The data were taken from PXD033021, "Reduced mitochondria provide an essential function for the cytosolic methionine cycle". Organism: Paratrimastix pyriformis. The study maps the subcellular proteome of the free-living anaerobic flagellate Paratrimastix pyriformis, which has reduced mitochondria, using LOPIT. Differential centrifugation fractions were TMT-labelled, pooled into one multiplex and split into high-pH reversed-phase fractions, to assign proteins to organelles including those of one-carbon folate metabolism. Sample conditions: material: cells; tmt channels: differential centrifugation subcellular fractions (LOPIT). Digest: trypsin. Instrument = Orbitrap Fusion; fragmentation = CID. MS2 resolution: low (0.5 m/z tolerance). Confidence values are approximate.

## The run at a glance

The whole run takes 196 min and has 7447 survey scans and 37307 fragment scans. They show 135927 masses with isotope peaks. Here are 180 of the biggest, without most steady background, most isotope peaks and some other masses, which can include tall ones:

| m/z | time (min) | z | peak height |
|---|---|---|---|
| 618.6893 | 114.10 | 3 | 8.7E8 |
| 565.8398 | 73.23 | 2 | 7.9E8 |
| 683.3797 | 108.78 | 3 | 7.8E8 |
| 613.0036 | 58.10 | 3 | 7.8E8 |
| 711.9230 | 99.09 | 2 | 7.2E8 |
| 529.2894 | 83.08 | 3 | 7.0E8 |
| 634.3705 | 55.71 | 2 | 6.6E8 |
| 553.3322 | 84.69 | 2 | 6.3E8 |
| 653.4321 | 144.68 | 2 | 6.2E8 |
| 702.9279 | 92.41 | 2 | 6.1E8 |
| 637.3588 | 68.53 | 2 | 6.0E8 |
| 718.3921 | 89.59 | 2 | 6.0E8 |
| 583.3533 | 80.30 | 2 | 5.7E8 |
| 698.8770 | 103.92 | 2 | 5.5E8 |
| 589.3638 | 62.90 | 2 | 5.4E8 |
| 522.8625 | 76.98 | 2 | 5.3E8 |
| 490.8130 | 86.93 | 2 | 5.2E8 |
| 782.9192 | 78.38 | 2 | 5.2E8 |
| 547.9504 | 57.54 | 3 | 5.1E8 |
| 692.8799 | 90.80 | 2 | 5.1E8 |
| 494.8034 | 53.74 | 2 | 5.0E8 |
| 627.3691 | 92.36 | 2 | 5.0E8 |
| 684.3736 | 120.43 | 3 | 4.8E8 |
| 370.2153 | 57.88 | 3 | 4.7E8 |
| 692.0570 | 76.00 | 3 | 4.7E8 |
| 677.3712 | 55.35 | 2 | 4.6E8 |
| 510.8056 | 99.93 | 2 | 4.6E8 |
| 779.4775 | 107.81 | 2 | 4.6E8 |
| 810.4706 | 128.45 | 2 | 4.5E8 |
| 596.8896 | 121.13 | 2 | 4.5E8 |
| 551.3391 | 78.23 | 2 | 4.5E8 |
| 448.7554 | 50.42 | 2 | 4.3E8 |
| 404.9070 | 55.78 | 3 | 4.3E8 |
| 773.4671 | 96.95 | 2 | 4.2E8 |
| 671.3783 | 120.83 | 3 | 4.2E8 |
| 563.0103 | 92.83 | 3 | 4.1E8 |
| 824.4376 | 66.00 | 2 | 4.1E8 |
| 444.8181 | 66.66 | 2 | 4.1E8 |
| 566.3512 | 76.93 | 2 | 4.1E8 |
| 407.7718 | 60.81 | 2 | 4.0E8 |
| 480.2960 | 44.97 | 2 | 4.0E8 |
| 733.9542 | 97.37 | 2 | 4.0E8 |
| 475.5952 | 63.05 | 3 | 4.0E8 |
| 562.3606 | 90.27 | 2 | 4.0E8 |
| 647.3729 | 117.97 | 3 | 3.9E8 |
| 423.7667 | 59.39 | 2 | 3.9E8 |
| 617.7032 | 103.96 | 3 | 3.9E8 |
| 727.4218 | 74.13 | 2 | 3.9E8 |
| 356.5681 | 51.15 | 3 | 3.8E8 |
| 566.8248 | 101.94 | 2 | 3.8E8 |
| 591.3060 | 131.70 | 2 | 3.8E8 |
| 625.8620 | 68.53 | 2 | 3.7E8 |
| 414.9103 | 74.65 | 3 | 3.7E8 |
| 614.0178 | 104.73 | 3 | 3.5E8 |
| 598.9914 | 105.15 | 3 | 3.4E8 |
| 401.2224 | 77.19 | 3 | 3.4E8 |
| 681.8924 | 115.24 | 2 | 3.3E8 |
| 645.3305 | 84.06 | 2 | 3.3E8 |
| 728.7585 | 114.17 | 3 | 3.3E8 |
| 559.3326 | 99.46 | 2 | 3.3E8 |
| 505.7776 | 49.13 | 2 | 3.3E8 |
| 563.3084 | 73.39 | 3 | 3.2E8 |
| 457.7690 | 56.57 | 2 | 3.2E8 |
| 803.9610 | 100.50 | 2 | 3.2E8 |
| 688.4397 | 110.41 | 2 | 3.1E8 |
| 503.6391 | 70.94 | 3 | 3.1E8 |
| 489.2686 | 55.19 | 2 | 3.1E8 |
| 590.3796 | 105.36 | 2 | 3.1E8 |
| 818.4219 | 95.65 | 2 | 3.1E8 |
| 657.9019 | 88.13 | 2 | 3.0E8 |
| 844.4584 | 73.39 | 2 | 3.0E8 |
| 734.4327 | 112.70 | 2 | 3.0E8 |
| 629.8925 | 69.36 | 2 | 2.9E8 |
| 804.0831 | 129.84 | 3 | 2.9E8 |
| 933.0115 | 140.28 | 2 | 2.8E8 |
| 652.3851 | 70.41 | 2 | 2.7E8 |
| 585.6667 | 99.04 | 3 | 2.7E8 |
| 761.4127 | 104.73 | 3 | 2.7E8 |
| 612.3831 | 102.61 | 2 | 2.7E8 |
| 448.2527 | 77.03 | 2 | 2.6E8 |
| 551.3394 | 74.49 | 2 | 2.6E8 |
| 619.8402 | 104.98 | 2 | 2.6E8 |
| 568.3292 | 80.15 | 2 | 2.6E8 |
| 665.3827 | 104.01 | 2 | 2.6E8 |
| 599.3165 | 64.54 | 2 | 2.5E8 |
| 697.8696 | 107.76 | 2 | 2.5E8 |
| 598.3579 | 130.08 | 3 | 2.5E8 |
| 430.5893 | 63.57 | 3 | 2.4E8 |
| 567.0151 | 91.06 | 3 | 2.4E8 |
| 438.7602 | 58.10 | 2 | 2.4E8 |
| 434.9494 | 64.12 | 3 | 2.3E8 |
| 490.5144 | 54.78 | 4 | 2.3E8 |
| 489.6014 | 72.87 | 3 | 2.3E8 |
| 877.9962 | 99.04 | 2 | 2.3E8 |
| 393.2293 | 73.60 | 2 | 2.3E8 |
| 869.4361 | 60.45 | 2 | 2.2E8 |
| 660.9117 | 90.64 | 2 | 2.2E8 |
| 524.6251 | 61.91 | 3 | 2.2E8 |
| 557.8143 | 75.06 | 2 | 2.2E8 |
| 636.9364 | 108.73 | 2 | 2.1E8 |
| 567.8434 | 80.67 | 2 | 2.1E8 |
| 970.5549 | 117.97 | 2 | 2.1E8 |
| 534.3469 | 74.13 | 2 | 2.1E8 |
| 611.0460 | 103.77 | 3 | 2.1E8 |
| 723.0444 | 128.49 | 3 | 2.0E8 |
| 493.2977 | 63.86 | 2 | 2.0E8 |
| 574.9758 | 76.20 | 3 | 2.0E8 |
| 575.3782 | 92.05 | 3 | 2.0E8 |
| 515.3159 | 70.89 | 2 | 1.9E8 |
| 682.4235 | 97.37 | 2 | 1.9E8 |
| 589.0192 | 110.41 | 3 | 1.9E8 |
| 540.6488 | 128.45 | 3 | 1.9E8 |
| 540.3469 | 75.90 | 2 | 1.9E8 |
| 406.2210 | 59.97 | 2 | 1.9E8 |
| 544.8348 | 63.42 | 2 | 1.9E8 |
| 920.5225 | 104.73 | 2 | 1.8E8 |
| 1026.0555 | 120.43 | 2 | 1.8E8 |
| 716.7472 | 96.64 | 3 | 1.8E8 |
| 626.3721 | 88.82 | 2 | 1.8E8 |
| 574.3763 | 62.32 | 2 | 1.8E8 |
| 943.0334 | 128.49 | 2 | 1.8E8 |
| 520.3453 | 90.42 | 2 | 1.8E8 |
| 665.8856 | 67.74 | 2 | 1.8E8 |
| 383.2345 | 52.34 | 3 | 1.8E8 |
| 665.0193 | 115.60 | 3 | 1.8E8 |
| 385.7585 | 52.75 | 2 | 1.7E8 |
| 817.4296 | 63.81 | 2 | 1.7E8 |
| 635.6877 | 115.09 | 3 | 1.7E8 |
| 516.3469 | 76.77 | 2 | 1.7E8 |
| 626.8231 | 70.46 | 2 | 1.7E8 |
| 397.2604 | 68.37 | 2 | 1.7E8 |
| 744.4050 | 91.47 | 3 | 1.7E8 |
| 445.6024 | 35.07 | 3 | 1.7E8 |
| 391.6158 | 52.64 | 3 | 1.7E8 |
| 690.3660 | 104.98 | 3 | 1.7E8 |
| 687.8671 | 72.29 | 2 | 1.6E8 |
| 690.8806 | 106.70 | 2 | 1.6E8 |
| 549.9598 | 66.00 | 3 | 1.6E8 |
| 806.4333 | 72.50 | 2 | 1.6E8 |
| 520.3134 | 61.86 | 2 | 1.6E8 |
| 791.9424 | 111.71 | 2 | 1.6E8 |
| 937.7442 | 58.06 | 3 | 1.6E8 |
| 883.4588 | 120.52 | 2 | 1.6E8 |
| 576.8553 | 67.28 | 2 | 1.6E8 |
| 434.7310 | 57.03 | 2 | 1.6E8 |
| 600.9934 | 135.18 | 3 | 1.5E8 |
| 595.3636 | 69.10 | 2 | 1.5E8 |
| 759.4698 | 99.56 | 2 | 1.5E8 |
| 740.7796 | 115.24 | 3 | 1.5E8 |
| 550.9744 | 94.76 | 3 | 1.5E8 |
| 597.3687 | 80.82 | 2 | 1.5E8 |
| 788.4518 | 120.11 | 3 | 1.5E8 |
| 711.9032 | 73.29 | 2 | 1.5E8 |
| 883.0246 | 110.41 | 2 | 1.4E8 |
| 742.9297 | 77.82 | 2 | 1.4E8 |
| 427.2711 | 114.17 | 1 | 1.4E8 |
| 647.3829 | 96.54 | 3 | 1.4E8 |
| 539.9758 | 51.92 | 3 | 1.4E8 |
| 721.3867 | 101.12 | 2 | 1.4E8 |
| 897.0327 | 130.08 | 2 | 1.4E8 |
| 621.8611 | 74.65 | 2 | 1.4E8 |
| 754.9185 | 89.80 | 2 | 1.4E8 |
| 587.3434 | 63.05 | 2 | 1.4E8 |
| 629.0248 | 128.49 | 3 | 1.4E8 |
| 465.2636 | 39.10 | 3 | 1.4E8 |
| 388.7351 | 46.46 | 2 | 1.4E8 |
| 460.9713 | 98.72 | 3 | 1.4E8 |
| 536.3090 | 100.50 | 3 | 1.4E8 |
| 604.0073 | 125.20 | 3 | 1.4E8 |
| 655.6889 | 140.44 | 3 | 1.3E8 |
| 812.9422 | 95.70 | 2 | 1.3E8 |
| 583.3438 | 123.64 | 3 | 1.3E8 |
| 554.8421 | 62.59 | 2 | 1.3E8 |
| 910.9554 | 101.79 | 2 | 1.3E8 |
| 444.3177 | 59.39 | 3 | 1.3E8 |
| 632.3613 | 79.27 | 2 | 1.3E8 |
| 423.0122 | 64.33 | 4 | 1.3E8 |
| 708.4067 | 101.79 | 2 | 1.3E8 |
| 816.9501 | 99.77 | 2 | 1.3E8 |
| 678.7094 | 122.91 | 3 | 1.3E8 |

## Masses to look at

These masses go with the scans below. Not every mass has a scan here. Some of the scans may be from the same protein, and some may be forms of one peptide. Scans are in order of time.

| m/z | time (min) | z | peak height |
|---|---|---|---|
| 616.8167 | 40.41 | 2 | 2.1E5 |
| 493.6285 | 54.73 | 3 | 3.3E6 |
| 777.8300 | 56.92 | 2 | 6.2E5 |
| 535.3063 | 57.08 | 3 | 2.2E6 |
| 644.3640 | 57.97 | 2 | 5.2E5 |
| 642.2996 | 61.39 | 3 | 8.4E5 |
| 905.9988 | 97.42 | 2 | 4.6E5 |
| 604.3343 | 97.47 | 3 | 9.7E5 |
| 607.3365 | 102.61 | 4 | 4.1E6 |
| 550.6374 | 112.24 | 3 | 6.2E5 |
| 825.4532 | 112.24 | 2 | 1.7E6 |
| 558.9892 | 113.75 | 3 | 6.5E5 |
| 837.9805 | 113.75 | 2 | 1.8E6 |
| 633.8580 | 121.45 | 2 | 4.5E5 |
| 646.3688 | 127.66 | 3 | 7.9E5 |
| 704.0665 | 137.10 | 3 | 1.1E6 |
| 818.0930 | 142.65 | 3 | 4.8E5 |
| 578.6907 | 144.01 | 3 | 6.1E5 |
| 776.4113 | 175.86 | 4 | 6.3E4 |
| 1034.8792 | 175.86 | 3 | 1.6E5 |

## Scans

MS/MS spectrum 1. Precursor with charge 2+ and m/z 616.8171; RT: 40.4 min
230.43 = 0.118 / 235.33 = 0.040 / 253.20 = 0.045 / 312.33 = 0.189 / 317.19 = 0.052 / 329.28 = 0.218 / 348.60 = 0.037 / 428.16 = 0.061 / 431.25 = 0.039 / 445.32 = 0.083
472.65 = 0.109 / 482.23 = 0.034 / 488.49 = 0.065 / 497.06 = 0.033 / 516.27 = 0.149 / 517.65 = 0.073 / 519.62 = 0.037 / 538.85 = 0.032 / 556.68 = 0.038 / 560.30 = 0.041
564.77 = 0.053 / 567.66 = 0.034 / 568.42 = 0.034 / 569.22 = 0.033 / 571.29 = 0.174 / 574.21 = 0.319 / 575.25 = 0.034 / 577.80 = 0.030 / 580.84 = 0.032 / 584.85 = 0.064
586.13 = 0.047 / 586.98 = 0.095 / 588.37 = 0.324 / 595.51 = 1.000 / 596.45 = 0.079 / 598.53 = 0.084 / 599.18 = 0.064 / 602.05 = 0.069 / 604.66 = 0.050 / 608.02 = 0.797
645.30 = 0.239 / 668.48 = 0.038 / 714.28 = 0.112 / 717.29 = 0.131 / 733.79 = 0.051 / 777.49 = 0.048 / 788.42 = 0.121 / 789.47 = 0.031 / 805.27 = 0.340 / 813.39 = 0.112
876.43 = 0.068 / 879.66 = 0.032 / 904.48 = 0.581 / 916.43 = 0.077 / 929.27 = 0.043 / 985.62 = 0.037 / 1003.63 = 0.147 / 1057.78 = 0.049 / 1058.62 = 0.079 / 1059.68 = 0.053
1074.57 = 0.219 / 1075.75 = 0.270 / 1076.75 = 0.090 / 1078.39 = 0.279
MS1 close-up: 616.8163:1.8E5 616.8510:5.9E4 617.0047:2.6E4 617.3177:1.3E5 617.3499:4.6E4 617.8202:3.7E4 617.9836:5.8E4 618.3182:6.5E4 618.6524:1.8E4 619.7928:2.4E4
Fragment ions: 329.28: y3+ +PGR; 588.37: y5+ +C[Carbamidomethyl]V; 717.29: y6+ +E; 788.42: y7+ +A; 916.43: y8+ +Q; 317.19: b1+ +[TMT6plex]-S; 445.32: b2+ +Q; 516.27: b3+ +A; 645.30: b4+ +E; 805.27: b5+ +C[Carbamidomethyl]; 904.48: b6+ +V; 1058.62: b8+ +PG; 312.33: y3-NH3+; 571.29: y5-NH3+; 488.49: a3+; 876.43: a6+; 608.02: precursor-H2O++; 789.47: y7+ iso1; 1059.68: b8+ iso1
Possible peptides:
1. [TMT6plex]-SQAEC[Carbamidomethyl]VPGR: confident
Source protein: Transmembrane protein (PAPYR_6318, A0ABQ8UFK2)

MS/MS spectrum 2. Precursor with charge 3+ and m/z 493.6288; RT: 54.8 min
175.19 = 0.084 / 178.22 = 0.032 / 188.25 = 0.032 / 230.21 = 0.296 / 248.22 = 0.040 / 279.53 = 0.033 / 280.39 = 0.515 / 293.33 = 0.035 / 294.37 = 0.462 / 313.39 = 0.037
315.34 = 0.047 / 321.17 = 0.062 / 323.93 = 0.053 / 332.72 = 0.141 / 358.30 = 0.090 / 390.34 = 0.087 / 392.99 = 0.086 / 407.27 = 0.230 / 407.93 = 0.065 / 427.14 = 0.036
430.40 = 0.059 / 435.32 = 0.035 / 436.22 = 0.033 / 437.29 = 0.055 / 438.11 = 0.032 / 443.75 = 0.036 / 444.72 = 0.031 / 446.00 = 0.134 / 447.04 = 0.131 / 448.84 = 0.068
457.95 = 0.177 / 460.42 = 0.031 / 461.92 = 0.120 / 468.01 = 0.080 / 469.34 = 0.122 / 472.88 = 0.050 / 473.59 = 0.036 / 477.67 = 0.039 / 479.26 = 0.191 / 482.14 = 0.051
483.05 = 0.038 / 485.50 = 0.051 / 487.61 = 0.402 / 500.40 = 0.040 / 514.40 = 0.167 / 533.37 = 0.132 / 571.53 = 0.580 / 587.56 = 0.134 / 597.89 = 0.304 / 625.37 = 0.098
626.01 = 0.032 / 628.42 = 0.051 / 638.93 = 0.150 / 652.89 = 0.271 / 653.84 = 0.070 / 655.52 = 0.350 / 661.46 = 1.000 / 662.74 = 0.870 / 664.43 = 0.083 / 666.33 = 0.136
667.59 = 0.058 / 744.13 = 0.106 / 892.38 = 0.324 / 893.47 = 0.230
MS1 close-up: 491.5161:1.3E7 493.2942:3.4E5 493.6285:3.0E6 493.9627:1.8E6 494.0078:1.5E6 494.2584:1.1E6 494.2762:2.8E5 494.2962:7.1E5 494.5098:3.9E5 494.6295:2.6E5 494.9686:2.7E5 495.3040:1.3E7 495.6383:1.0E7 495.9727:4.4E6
Fragment ions: -
Possible peptides: no reliable match

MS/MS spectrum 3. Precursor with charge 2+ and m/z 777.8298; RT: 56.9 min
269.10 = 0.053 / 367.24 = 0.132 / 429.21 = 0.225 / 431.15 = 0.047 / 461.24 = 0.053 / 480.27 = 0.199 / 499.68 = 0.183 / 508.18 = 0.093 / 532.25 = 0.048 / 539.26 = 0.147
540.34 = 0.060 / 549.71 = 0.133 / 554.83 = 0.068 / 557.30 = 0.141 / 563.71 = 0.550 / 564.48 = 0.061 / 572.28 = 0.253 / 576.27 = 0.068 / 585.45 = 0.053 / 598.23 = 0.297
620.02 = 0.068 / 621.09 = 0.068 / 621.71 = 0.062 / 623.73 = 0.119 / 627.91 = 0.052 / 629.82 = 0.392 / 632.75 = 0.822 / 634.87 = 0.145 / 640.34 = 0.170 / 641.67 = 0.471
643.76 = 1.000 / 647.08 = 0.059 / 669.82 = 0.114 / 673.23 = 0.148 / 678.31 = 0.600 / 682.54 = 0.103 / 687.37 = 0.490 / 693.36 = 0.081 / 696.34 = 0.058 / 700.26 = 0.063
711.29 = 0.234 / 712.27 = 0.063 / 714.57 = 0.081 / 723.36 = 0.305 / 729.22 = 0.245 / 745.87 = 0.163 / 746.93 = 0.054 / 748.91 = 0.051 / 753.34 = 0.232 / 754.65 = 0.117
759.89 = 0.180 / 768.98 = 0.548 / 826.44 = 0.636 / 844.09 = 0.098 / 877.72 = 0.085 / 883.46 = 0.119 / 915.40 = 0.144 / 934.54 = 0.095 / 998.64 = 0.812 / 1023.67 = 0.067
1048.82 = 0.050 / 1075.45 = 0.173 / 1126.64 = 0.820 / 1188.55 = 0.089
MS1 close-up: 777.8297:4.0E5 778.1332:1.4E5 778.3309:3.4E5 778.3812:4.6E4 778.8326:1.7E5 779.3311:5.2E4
Fragment ions: 269.10: y2+ +SY; 429.21: y3+ +C[Carbamidomethyl]; 557.30: y4+ +Q; 729.22: y6+ +GD; 844.09: y7+ +D; 915.40: y8+ +A; 1075.45: y9+ +C[Carbamidomethyl]; 1188.55: y10+ +L; 367.24: b1+ +[TMT6plex]-H; 480.27: b2+ +L; 640.34: b3+ +C[Carbamidomethyl]; 826.44: b5+ +AD; 883.46: b6+ +G; 998.64: b7+ +D; 1126.64: b8+ +Q; 563.71: b8++; 643.76: b9++ +C[Carbamidomethyl]; 687.37: b10++ +S; 539.26: y4-H2O+; 693.36: b4-H2O+; 711.29: b4+ or y6-H2O+; 768.98: precursor-H2O++
Possible peptides:
1. [TMT6plex]-HLC[Carbamidomethyl]ADGDQC[Carbamidomethyl]SY: confident
Source protein: Uncharacterized protein (PAPYR_3548, A0ABQ8UNZ8)

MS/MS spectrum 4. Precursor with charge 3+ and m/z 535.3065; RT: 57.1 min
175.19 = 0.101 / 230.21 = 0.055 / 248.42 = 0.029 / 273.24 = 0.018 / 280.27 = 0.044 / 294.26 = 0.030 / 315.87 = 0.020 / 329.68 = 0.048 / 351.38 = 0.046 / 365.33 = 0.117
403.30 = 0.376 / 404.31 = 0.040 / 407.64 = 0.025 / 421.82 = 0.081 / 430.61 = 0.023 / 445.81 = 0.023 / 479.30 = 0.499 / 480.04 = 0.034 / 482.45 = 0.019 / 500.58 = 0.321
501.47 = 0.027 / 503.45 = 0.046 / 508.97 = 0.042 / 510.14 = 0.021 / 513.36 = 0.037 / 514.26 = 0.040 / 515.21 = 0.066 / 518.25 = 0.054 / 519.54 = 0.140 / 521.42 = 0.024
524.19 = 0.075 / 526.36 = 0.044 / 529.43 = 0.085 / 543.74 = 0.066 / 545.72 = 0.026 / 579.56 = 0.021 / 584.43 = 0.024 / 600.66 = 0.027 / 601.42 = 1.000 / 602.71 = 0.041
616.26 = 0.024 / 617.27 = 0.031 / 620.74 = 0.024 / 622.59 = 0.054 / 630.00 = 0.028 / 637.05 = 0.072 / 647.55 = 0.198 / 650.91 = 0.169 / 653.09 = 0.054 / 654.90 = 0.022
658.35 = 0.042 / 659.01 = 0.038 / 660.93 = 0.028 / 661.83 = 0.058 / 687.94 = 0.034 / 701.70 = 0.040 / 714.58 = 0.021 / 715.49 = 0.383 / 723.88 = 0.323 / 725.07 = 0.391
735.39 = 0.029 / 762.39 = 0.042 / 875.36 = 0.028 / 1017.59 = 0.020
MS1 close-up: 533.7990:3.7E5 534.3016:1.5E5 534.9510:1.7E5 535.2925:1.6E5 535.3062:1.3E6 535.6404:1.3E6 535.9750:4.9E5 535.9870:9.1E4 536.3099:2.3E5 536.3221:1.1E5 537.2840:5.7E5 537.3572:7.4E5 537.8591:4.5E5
Fragment ions: 175.19: y1+ +R; 403.30: y3+ +VE; 518.25: y4+ +D; 647.55: y5+ +E; 762.39: y6+ +D; 875.36: y7+ +I; 1017.59: y9+ +AA; 365.33: b3++ +[TMT6plex]-K[TMT6plex]AA; 421.82: b4++ +I; 479.30: b5++ +D; 601.42: b7++ +ED; 650.91: b8++ +V; 715.49: b9++ +E; 529.43: precursor-H2O+++; 404.31: y3+ iso1
Possible peptides:
1. [TMT6plex]-K[TMT6plex]AAIDEDVER: confident
Source protein: Prefoldin subunit 4 (PAPYR_5863, A0ABQ8UJ83)

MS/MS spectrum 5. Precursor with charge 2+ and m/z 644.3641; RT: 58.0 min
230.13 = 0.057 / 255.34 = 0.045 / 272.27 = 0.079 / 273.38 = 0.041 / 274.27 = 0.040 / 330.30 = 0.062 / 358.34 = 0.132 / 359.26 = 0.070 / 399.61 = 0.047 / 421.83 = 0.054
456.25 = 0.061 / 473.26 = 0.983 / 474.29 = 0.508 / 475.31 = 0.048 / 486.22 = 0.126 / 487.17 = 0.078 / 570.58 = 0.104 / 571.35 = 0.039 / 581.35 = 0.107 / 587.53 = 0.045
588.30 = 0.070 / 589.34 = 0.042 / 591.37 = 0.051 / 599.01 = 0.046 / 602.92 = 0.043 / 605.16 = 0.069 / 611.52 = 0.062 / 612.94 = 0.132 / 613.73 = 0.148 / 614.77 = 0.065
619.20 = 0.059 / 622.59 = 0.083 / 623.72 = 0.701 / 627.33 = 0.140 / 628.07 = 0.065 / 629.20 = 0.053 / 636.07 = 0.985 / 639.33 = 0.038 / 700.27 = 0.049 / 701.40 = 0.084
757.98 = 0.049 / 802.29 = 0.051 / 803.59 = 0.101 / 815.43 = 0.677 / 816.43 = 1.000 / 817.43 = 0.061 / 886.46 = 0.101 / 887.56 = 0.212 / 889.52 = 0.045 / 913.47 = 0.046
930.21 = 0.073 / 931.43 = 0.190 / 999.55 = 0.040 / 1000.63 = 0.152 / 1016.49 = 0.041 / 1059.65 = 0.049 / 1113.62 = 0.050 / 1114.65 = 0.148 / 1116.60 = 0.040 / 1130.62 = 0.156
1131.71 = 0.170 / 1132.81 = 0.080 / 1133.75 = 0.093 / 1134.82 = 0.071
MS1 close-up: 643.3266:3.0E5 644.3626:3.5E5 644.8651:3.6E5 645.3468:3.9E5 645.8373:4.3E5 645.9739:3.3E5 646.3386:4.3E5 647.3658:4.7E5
Fragment ions: 473.26: y4+; 588.30: y5+ +D; 701.40: y6+ +I; 358.34: b1+ +[TMT6plex]-Q; 486.22: b2+ +Q; 700.27: b4+ +TI; 815.43: b5+ +D; 886.46: b6+ +A; 999.55: b7+ +I; 1113.62: b8+ +N; 456.25: y4-NH3+; 913.47: y8-NH3+; 330.30: a1+
Possible peptides:
1. [TMT6plex]-QQTIDAINR: confident
Source protein: Fungal lipase-like domain-containing protein (PAPYR_6873, A0ABQ8UHG1)

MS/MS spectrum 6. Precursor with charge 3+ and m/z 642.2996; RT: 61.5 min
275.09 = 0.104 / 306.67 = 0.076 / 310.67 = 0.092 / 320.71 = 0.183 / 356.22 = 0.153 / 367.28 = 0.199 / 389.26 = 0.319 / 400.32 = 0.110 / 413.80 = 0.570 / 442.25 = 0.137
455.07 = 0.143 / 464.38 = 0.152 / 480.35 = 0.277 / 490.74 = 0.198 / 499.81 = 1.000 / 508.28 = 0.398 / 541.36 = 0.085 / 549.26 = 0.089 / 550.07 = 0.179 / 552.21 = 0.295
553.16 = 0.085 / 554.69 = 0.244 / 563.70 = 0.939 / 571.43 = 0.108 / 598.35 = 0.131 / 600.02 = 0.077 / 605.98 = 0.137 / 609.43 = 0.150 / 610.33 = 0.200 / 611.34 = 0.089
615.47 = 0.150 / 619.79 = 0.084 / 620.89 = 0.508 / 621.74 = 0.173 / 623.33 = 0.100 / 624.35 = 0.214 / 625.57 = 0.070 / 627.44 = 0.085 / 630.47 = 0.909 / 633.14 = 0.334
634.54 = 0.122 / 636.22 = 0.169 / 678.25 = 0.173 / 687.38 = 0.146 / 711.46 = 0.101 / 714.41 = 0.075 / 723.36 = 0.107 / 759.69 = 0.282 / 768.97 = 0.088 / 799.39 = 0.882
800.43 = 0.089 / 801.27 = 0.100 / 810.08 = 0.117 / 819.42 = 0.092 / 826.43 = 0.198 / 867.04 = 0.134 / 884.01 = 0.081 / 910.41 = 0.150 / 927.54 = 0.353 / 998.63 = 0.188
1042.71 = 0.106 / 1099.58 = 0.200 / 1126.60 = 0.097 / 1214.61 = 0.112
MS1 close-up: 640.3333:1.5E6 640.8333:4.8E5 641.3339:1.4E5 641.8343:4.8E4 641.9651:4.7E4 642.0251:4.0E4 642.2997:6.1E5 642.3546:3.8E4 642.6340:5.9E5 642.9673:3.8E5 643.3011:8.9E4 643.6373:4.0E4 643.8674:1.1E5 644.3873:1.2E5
Against scan 3, this peptide measures about 370.23 Da heavier. Recurring here: that scan's b1+, b2+, b5+, b7+, b8+, b8++ and b10++. Shifted by that mass: that scan's y3+ to 799.39 (y6+ here), y4+ to 927.54 (y7+ here), y6+ to 1099.58 (y9+ here), y7+ to 1214.61 (y10+ here).
Fragment ions: 389.26: y3+ +TLR; 552.21: y4+ +Y; 799.39: y6+ +C[Carbamidomethyl]S; 400.32: y6++; 927.54: y7+ +Q; 464.38: y7++; 1099.58: y9+ +GD; 1214.61: y10+ +D; 723.36: y12++ +C[Carbamidomethyl]A; 367.28: b1+ +[TMT6plex]-H; 480.35: b2+ +L; 711.46: b4+ +C[Carbamidomethyl]A; 356.22: b4++; 826.43: b5+ +D; 413.80: b5++; 442.25: b6++ +G; 998.63: b7+ +D; 499.81: b7++; 1126.60: b8+ +Q; 563.70: b8++; 687.38: b10++ +C[Carbamidomethyl]S; 768.97: b11++ +Y; 819.42: b12++ +T; 910.41: y7-NH3+; 714.41: y12-H2O++; 490.74: b7-H2O++; 867.04: b13-H2O++; 553.16: y4+ iso1; 800.43: y6+ iso1
Possible peptides:
1. [TMT6plex]-HLC[Carbamidomethyl]ADGDQC[Carbamidomethyl]SYTLR: confident
Source protein: Uncharacterized protein (PAPYR_3548, A0ABQ8UNZ8)

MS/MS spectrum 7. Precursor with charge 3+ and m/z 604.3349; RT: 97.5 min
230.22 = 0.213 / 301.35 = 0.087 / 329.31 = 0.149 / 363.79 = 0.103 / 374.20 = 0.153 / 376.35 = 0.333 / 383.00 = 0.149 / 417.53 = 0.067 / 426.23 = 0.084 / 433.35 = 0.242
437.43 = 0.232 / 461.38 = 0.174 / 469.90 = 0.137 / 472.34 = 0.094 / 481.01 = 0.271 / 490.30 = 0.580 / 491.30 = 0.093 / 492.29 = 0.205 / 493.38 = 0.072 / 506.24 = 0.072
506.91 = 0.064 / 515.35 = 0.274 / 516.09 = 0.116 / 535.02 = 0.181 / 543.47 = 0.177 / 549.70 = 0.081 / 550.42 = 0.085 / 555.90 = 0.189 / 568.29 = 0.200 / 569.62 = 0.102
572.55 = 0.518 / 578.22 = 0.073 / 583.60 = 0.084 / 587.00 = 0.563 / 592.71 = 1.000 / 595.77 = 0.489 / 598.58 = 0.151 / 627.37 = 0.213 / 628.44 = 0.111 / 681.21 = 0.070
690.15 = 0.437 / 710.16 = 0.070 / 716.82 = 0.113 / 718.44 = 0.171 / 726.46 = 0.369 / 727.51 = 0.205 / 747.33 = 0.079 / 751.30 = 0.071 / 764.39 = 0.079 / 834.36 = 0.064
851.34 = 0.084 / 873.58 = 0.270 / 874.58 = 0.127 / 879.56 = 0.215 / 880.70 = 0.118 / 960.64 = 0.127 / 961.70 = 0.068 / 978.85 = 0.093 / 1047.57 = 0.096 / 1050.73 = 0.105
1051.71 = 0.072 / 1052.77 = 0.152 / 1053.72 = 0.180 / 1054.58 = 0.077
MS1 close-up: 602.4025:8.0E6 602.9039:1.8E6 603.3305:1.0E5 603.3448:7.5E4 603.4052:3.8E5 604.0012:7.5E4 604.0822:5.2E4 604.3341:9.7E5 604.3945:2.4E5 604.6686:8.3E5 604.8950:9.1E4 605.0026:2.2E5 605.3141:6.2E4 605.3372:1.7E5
Fragment ions: 376.35: y1+ +K[TMT6plex]; 433.35: y2+ +G; 490.30: y3+ +G; 764.39: y5+ +C[Carbamidomethyl]N; 851.34: y6+ +S; 426.23: y6++; 469.90: y7++ +S; 543.47: y8++ +F; 592.71: y9++ +V; 627.37: b4+; 726.46: b5+ +V; 873.58: b6+ +F; 437.43: b6++; 960.64: b7+ +S; 481.01: b7++; 1047.57: b8+ +S; 690.15: b11++ +C[Carbamidomethyl]NG; 718.44: b12++ +G; 747.33: y5-NH3+; 834.36: y6-NH3+; 515.35: b8-H2O++; 598.58: precursor-H2O+++; 491.30: y3+ iso1; 628.44: b4+ iso1; 727.51: b5+ iso1; 874.58: b6+ iso1; 961.70: b7+ iso1
Possible peptides:
1. [TMT6plex]-LQGVVFSSC[Carbamidomethyl]NGGK[TMT6plex]: confident
Source protein: Cullin N-terminal domain-containing protein (PAPYR_2819, A0ABQ8USA0)

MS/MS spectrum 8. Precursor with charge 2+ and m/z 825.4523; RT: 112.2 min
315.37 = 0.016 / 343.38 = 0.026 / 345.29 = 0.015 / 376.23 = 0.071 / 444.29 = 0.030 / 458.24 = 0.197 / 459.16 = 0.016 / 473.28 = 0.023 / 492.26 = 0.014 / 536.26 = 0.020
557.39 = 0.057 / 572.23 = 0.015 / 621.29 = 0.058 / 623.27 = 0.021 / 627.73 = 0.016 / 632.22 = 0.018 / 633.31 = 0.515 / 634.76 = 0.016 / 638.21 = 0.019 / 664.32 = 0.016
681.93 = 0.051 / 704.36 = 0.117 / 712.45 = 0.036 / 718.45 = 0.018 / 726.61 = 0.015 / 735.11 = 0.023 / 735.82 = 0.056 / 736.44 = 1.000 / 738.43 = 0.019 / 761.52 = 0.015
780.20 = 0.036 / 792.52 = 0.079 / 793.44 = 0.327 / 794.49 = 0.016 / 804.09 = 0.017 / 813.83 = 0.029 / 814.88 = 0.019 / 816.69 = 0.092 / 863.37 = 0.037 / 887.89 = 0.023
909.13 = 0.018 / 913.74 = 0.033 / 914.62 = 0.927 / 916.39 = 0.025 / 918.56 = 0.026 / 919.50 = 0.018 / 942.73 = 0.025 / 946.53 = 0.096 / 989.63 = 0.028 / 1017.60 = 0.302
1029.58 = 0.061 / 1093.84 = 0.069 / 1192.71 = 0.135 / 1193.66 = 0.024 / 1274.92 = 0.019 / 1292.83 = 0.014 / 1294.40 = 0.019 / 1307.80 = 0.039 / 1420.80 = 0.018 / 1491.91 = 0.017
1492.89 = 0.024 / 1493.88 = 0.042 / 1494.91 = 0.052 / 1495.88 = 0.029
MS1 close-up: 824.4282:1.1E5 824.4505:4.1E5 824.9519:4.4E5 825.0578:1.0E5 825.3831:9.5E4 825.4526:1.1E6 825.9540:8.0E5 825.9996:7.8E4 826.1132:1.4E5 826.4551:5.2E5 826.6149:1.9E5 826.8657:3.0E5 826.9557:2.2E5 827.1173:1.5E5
Fragment ions: 376.23: y1+ +K[TMT6plex]; 633.31: y3+ +PC[Carbamidomethyl]; 704.36: y4+ +A; 914.62: y6+ +PL; 1029.58: y7+ +D; 1192.71: y8+ +Y; 1307.80: y9+ +D; 343.38: b1+ +[TMT6plex]-L; 458.24: b2+ +D; 621.29: b3+ +Y; 736.44: b4+ +D; 946.53: b6+ +PL; 1017.60: b7+ +A; 918.56: a6+; 989.63: a7+; 816.69: precursor-H2O++; 459.16: b2+ iso1; 1193.66: y8+ iso1
Possible peptides:
1. [TMT6plex]-LDYDPLAPC[Carbamidomethyl]K[TMT6plex]: confident
Source protein: F-box domain-containing protein (PAPYR_6059, A0ABQ8UL77)

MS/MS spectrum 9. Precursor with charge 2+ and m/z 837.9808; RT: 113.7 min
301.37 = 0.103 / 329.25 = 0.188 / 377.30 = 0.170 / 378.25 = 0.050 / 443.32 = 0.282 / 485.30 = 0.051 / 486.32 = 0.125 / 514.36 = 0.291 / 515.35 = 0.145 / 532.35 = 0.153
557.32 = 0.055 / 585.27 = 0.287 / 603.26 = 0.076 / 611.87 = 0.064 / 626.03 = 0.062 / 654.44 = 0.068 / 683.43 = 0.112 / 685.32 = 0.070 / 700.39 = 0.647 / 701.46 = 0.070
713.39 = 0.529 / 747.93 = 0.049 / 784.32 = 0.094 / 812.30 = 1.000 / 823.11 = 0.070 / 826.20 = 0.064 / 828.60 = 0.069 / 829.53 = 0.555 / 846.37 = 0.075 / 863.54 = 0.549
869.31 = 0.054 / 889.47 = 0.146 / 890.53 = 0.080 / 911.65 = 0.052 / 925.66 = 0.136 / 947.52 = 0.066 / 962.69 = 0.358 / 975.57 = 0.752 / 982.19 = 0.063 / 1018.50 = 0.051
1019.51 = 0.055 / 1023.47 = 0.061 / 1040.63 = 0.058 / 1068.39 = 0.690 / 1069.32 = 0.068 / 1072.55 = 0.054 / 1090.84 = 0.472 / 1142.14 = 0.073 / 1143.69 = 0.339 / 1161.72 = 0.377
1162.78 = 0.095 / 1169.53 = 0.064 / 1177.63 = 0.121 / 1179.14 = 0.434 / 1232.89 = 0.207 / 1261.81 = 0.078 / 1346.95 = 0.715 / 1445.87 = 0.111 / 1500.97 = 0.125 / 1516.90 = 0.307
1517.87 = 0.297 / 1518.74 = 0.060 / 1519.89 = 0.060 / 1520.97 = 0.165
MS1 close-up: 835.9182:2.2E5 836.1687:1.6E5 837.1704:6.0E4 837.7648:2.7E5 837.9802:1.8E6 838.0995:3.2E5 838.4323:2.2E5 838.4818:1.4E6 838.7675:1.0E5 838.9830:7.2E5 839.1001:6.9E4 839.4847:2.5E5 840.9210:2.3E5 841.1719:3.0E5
Fragment ions: 532.35: y4+; 603.26: y5+ +A; 700.39: y6+ +P; 863.54: y7+ +Y; 962.69: y8+ +V; 1090.84: y9+ +Q; 1161.72: y10+ +A; 1232.89: y11+ +A; 1346.95: y12+ +N; 329.25: b1+ +[TMT6plex]-V; 443.32: b2+ +N; 514.36: b3+ +A; 585.27: b4+ +A; 713.39: b5+ +Q; 812.30: b6+ +V; 975.57: b7+ +Y; 1072.55: b8+ +P; 1143.69: b9+ +A; 1500.97: b12+ +PFL; 683.43: y6-NH3+; 846.37: y7-NH3+; 301.37: a1+; 486.32: a3+; 557.32: a4+; 685.32: a5+; 947.52: a7+; 701.46: y6+ iso1; 1162.78: y10+ iso1
Possible peptides:
1. [TMT6plex]-VNAAQVYPAPFLR: confident
Source protein: Uncharacterized protein (PAPYR_3552, A0ABQ8ULW4)

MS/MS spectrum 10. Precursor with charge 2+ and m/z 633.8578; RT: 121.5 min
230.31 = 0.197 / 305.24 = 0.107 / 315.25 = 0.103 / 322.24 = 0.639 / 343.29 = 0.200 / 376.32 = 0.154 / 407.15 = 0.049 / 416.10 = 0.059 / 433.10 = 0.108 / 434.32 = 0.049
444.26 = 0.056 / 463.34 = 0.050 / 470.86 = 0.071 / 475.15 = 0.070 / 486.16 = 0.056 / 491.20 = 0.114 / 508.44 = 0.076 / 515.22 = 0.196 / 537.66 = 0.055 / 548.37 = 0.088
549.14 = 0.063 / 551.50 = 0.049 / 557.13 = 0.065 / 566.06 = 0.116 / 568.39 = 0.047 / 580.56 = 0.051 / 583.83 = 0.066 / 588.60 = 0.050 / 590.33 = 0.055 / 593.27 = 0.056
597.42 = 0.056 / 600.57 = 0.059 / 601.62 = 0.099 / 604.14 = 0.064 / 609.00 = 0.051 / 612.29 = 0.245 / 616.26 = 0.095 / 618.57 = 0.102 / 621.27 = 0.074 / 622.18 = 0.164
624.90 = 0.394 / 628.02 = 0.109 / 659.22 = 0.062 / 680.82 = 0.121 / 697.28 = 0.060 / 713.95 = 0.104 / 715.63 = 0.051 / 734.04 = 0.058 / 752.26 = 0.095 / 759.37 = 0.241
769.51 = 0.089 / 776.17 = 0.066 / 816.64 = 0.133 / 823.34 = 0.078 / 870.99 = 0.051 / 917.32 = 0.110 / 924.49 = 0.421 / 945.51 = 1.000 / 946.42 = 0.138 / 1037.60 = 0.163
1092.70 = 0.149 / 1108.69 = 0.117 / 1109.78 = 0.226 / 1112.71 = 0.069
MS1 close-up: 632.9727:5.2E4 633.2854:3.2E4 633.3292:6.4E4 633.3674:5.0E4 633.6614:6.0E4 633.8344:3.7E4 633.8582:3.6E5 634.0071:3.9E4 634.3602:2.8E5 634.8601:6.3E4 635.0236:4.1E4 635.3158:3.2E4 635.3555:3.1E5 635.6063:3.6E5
Fragment ions: 322.24: y2+ +FR; 508.44: y4+ +GE; 752.26: y6+ +LM; 823.34: y7+ +A; 924.49: y8+ +T; 343.29: b1+ +[TMT6plex]-I; 444.26: b2+ +T; 515.22: b3+ +A; 759.37: b5+ +LM; 816.64: b6+ +G; 945.51: b7+ +E; 1092.70: b8+ +F; 305.24: y2-NH3+; 491.20: y4-NH3+; 621.27: y5-H2O+; 315.25: a1+; 624.90: precursor-H2O++; 946.42: b7+ iso1
Possible peptides:
1. [TMT6plex]-ITALMGEFR: confident
Source protein: VWFA domain-containing protein (PAPYR_2554, A0ABQ8URM3)

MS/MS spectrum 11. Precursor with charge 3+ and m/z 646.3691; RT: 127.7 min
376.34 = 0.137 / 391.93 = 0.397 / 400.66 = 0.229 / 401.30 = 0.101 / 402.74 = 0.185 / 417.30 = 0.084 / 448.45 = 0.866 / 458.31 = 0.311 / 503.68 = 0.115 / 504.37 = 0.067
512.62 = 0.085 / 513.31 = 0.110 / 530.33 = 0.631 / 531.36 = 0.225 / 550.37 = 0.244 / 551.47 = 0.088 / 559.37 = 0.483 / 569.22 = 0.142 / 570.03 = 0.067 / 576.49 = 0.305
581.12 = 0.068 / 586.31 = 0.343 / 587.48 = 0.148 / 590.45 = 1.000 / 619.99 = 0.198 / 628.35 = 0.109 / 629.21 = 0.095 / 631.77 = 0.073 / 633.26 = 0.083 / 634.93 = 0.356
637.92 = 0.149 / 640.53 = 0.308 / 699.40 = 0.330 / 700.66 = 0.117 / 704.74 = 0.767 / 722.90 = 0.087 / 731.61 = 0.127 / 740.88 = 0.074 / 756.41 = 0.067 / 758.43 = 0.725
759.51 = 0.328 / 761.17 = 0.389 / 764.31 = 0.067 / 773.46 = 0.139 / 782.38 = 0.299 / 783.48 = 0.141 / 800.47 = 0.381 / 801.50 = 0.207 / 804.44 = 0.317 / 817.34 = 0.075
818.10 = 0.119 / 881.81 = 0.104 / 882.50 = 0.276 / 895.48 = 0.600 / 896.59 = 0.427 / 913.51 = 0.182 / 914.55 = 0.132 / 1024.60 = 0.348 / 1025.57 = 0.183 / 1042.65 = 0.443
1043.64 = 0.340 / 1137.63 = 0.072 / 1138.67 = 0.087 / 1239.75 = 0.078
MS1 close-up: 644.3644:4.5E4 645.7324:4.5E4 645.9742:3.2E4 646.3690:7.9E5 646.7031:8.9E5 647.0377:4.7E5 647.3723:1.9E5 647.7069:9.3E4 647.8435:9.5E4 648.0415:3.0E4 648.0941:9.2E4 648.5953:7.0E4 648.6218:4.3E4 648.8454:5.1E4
Fragment ions: 417.30: y3+ +LER; 530.33: y4+ +L; 758.43: y6+ +LD; 895.48: y7+ +H; 448.45: y7++; 1024.60: y8+ +E; 1137.63: y9+ +I; 619.99: y10++ +T; 740.88: y12++ +QI; 458.31: b2+ +[TMT6plex]-ID; 586.31: b3+ +Q; 699.40: b4+ +I; 800.47: b5+ +T; 913.51: b6+ +I; 1042.65: b7+ +E; 590.45: b8++ +H; 704.74: b10++ +LD; 761.17: b11++ +L; 817.34: b12++ +L; 628.35: y5-NH3+; 731.61: y12-H2O++; 782.38: b5-H2O+; 637.92: b9-H2O++; 569.22: y9++ or b3-NH3+; 640.53: precursor-H2O+++; 531.36: y4+ iso1; 587.48: b3+ iso1; 759.51: y6+ iso1; 801.50: b5+ iso1; 896.59: y7+ iso1; 914.55: b6+ iso1; 1025.57: y8+ iso1; 1043.64: b7+ iso1
Possible peptides:
1. [TMT6plex]-IDQITIEHLDLLER: confident
Source protein: Developmentally-regulated G-protein 3 (PAPYR_10559, A0ABQ8U8H5)

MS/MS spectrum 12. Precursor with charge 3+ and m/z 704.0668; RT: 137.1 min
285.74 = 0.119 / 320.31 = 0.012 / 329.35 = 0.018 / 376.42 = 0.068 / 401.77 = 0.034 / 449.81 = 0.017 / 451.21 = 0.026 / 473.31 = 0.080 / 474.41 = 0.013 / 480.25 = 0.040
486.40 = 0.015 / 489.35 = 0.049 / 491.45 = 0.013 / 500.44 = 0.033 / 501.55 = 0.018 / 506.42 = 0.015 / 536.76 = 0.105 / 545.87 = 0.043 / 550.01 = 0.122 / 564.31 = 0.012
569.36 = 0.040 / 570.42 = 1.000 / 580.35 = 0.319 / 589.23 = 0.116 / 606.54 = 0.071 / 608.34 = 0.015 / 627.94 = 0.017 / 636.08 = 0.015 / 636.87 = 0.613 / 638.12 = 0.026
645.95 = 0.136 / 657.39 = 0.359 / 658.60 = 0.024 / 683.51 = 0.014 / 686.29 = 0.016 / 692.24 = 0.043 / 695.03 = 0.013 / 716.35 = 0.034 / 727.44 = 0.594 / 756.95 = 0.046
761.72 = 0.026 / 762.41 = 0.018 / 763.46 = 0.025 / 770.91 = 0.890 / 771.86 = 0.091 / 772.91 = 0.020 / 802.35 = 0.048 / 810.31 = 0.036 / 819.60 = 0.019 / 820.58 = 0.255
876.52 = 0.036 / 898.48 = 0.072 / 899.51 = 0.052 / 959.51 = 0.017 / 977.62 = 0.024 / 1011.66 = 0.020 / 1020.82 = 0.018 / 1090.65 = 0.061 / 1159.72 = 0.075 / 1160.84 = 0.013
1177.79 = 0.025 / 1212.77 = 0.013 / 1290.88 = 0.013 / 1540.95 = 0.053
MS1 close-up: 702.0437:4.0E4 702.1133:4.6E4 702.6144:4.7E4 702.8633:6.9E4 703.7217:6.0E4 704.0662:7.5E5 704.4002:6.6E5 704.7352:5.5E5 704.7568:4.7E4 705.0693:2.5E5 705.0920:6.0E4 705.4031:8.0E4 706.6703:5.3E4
Fragment ions: 376.42: y1+ +K[TMT6plex]; 473.31: y2+ +P; 570.42: y3+ +P; 285.74: y3++; 657.39: y4+ +S; 820.58: y5+ +Y; 763.46: b5+; 876.52: b6+ +L; 977.62: b7+ +T; 489.35: b7++; 1090.65: b8+ +L; 545.87: b8++; 1177.79: b9+ +S; 589.23: b9++; 645.95: b10++ +L; 727.44: b11++ +Y; 1540.95: b12+ +S; 770.91: b12++; 480.25: b7-H2O++; 536.76: b8-H2O++; 1159.72: b9-H2O+; 580.35: b9-H2O++; 636.87: b10-H2O++; 474.41: y2+ iso1; 1160.84: b9-H2O+ iso1
Possible peptides:
1. [TMT6plex]-AFGEELTLSLYSPPK[TMT6plex]: confident
Source protein: Cullin N-terminal domain-containing protein (PAPYR_2819, A0ABQ8USA0)

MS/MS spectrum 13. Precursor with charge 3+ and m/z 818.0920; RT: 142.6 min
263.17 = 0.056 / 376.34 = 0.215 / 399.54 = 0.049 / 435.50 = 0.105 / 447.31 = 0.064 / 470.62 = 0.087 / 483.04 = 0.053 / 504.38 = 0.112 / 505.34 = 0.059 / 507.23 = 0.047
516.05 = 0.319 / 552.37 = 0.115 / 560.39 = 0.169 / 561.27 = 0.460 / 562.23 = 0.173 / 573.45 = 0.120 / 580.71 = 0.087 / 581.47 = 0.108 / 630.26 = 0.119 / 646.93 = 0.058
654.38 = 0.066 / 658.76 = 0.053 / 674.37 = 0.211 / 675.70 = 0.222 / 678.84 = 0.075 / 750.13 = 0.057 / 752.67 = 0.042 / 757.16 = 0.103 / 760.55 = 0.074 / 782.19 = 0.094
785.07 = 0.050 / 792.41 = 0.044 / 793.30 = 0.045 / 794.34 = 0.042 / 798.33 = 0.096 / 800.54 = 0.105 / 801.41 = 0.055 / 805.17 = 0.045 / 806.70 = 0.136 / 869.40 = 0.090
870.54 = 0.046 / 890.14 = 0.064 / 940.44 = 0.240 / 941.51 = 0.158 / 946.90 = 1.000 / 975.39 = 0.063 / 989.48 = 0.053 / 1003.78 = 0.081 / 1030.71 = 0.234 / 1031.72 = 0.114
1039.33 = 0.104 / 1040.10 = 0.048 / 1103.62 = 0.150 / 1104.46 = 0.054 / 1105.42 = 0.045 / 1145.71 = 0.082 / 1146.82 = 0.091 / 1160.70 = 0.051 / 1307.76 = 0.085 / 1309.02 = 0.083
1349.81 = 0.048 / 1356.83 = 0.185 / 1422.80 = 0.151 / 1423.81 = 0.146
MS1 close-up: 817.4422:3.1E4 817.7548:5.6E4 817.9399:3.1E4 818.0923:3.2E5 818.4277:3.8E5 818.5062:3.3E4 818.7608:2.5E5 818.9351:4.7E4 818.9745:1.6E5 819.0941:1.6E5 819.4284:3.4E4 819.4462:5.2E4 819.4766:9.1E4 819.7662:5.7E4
Fragment ions: 376.34: y1+ +K[TMT6plex]; 447.31: y2+ +A; 504.38: y3+ +G; 561.27: y4+ +G; 674.37: y5+ +L; 1030.71: y8+ +PMQ; 516.05: y8++; 1145.71: y9+ +D; 573.45: y9++; 646.93: y10++ +F; 1349.81: y11+ +G; 675.70: y11++; 757.16: y12++ +Y; 792.41: y13++ +A; 630.26: b4+; 798.33: b6+ +PA; 869.40: b7+ +A; 435.50: b7++; 940.44: b8+ +A; 1103.62: b9+ +Y; 1160.70: b10+ +G; 580.71: b10++; 1307.76: b11+ +F; 654.38: b11++; 1422.80: b12+ +D; 760.55: b13++ +P; 890.14: b15++ +MQ; 946.90: b16++ +L; 1003.78: b18++ +GG; 1039.33: b19++ +A; 562.23: y4+ iso1; 870.54: b7+ iso1; 941.51: b8+ iso1; 1031.72: y8+ iso1; 1104.46: b9+ iso1; 1423.81: b12+ iso1
Possible peptides:
1. [TMT6plex]-DLGDPAAAYGFDPMQLGGAK[TMT6plex]: confident
Source protein: VWFA domain-containing protein (PAPYR_2554, A0ABQ8URM3)

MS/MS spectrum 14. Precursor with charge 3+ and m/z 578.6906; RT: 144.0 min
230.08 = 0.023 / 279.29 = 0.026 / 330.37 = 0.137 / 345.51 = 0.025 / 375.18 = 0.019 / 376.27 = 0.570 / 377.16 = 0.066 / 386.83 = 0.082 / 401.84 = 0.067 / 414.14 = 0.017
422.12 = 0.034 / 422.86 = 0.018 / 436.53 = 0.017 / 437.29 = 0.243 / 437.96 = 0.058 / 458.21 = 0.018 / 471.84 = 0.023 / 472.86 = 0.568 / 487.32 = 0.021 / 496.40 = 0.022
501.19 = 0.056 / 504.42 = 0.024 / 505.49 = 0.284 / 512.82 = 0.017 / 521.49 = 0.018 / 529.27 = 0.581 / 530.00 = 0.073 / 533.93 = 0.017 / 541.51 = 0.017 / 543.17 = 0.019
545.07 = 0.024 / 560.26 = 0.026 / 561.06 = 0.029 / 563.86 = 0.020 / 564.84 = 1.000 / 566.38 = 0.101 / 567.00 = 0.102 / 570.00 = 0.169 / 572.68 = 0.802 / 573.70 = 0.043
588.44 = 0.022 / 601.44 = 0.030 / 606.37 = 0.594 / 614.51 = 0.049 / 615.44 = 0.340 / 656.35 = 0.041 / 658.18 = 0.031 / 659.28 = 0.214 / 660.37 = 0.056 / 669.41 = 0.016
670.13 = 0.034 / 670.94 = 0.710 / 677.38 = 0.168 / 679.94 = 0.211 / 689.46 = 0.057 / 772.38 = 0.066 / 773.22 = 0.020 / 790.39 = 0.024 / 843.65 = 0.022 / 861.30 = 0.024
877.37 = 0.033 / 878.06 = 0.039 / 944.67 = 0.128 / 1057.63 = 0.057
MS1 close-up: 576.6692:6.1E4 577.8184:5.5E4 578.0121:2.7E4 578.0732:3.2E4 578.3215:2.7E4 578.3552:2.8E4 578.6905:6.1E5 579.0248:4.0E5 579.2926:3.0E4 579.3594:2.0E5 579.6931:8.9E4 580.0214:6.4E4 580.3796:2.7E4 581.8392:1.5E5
Fragment ions: -
Possible peptides: no confident match

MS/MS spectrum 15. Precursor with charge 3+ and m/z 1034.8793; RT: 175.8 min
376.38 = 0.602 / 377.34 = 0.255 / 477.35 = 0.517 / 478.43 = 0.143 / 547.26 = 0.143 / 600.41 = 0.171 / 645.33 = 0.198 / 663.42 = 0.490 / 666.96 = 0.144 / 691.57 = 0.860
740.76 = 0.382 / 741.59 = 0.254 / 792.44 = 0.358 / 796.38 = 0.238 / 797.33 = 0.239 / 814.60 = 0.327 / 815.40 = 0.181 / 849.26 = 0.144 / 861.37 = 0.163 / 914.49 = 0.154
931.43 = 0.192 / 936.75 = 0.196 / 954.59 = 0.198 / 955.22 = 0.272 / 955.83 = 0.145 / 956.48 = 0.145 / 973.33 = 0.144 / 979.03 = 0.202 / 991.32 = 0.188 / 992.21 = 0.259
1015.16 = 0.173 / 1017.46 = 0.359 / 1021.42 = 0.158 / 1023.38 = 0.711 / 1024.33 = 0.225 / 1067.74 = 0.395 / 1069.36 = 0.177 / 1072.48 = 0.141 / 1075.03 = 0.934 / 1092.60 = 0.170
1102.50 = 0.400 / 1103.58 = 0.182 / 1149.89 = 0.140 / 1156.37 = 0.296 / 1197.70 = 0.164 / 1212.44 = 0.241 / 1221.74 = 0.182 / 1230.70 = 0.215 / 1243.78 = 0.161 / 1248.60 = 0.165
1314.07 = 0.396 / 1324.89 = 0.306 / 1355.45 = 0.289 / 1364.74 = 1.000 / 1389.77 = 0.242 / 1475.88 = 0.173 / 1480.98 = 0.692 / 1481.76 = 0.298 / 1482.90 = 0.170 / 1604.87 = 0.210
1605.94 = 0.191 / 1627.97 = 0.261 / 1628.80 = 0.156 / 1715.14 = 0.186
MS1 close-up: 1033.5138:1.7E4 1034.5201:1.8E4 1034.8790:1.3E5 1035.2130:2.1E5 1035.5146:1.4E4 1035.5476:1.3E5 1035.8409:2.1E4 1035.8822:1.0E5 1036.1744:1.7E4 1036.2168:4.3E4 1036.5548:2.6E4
Fragment ions: 376.38: y1+ +K[TMT6plex]; 477.35: y2+ +T; 663.42: y3+ +W; 792.44: y4+ +E; 1102.50: y6+ +FY; 1230.70: y7+ +Q; 1475.88: y10+ +SGT; 861.37: y12++ +VF; 600.41: b4+; 796.38: b6+ +PV; 954.59: b8+ +SA; 1067.74: b9+ +I; 1324.89: b11+ +EQ; 691.57: b12++ +G; 1480.98: b13+ +V; 740.76: b13++; 1627.97: b14+ +F; 814.60: b14++; 1715.14: b15+ +S; 1156.37: b20++; 1314.07: b22++ +EW; 1604.87: y11-H2O+; 849.26: b15-H2O++; 992.21: b18-H2O++; 1355.45: b23-H2O++; 1075.03: y16++ or b19++; 478.43: y2+ iso1; 1103.58: y6+ iso1; 1605.94: y11-H2O+ iso1; 1628.80: b14+ iso1
Possible peptides:
1. [TMT6plex]-VVGDPVSAIEQGVFSGTQFYEWTK[TMT6plex]: confident
Source protein: Fungal lipase-like domain-containing protein (PAPYR_6873, A0ABQ8UHG1)

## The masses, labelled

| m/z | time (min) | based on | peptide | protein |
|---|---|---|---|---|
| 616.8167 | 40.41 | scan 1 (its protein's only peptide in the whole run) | [TMT6plex]-SQAEC[Carbamidomethyl]VPGR | Transmembrane protein (A0ABQ8UFK2) (rests on one peptide) |
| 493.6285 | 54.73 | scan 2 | no label | - |
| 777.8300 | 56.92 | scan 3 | [TMT6plex]-HLC[Carbamidomethyl]ADGDQC[Carbamidomethyl]SY | Uncharacterized protein (A0ABQ8UNZ8) |
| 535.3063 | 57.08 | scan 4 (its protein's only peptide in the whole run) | [TMT6plex]-K[TMT6plex]AAIDEDVER | Prefoldin subunit 4 (A0ABQ8UJ83) (rests on one peptide) |
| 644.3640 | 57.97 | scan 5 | [TMT6plex]-QQTIDAINR | Fungal lipase-like domain-containing protein (A0ABQ8UHG1) |
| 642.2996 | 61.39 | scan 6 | [TMT6plex]-HLC[Carbamidomethyl]ADGDQC[Carbamidomethyl]SYTLR | Uncharacterized protein (A0ABQ8UNZ8) |
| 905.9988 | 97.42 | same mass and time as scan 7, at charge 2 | [TMT6plex]-LQGVVFSSC[Carbamidomethyl]NGGK[TMT6plex] | Cullin N-terminal domain-containing protein (A0ABQ8USA0) |
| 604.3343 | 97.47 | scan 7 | [TMT6plex]-LQGVVFSSC[Carbamidomethyl]NGGK[TMT6plex] | Cullin N-terminal domain-containing protein (A0ABQ8USA0) |
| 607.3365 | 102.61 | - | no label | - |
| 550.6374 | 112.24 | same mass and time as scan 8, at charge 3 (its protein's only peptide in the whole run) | [TMT6plex]-LDYDPLAPC[Carbamidomethyl]K[TMT6plex] | F-box domain-containing protein (A0ABQ8UL77) (rests on one peptide) |
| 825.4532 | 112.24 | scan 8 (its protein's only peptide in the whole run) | [TMT6plex]-LDYDPLAPC[Carbamidomethyl]K[TMT6plex] | F-box domain-containing protein (A0ABQ8UL77) (rests on one peptide) |
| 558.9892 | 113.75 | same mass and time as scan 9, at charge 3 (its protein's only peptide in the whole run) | [TMT6plex]-VNAAQVYPAPFLR | Uncharacterized protein (A0ABQ8ULW4) (rests on one peptide) |
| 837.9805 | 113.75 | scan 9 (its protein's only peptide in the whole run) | [TMT6plex]-VNAAQVYPAPFLR | Uncharacterized protein (A0ABQ8ULW4) (rests on one peptide) |
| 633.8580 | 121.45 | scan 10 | [TMT6plex]-ITALMGEFR | VWFA domain-containing protein (A0ABQ8URM3) |
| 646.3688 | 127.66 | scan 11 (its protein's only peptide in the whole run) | [TMT6plex]-IDQITIEHLDLLER | Developmentally-regulated G-protein 3 (A0ABQ8U8H5) (rests on one peptide) |
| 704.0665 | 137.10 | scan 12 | [TMT6plex]-AFGEELTLSLYSPPK[TMT6plex] | Cullin N-terminal domain-containing protein (A0ABQ8USA0) |
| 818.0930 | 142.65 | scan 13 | [TMT6plex]-DLGDPAAAYGFDPMQLGGAK[TMT6plex] | VWFA domain-containing protein (A0ABQ8URM3) |
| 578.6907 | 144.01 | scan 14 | no label | - |
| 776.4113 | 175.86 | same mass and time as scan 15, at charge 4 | [TMT6plex]-VVGDPVSAIEQGVFSGTQFYEWTK[TMT6plex] | Fungal lipase-like domain-containing protein (A0ABQ8UHG1) |
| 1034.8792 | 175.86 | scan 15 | [TMT6plex]-VVGDPVSAIEQGVFSGTQFYEWTK[TMT6plex] | Fungal lipase-like domain-containing protein (A0ABQ8UHG1) |

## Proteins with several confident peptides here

- Scans 3 and 6: 2 peptides of Uncharacterized protein (PAPYR_3548, A0ABQ8UNZ8). These scans cover residues 233-246 of its 370 residues.
- Scans 5 and 15: 2 peptides of Fungal lipase-like domain-containing protein (PAPYR_6873, A0ABQ8UHG1). These scans cover residues 110-118 and 285-308 of its 404 residues.
- Scans 7 and 12: 2 peptides of Cullin N-terminal domain-containing protein (PAPYR_2819, A0ABQ8USA0). These scans cover residues 54-66 and 196-210 of its 215 residues.
- Scans 10 and 13: 2 peptides of VWFA domain-containing protein (PAPYR_2554, A0ABQ8URM3). These scans cover residues 199-207 and 861-880 of its 2650 residues.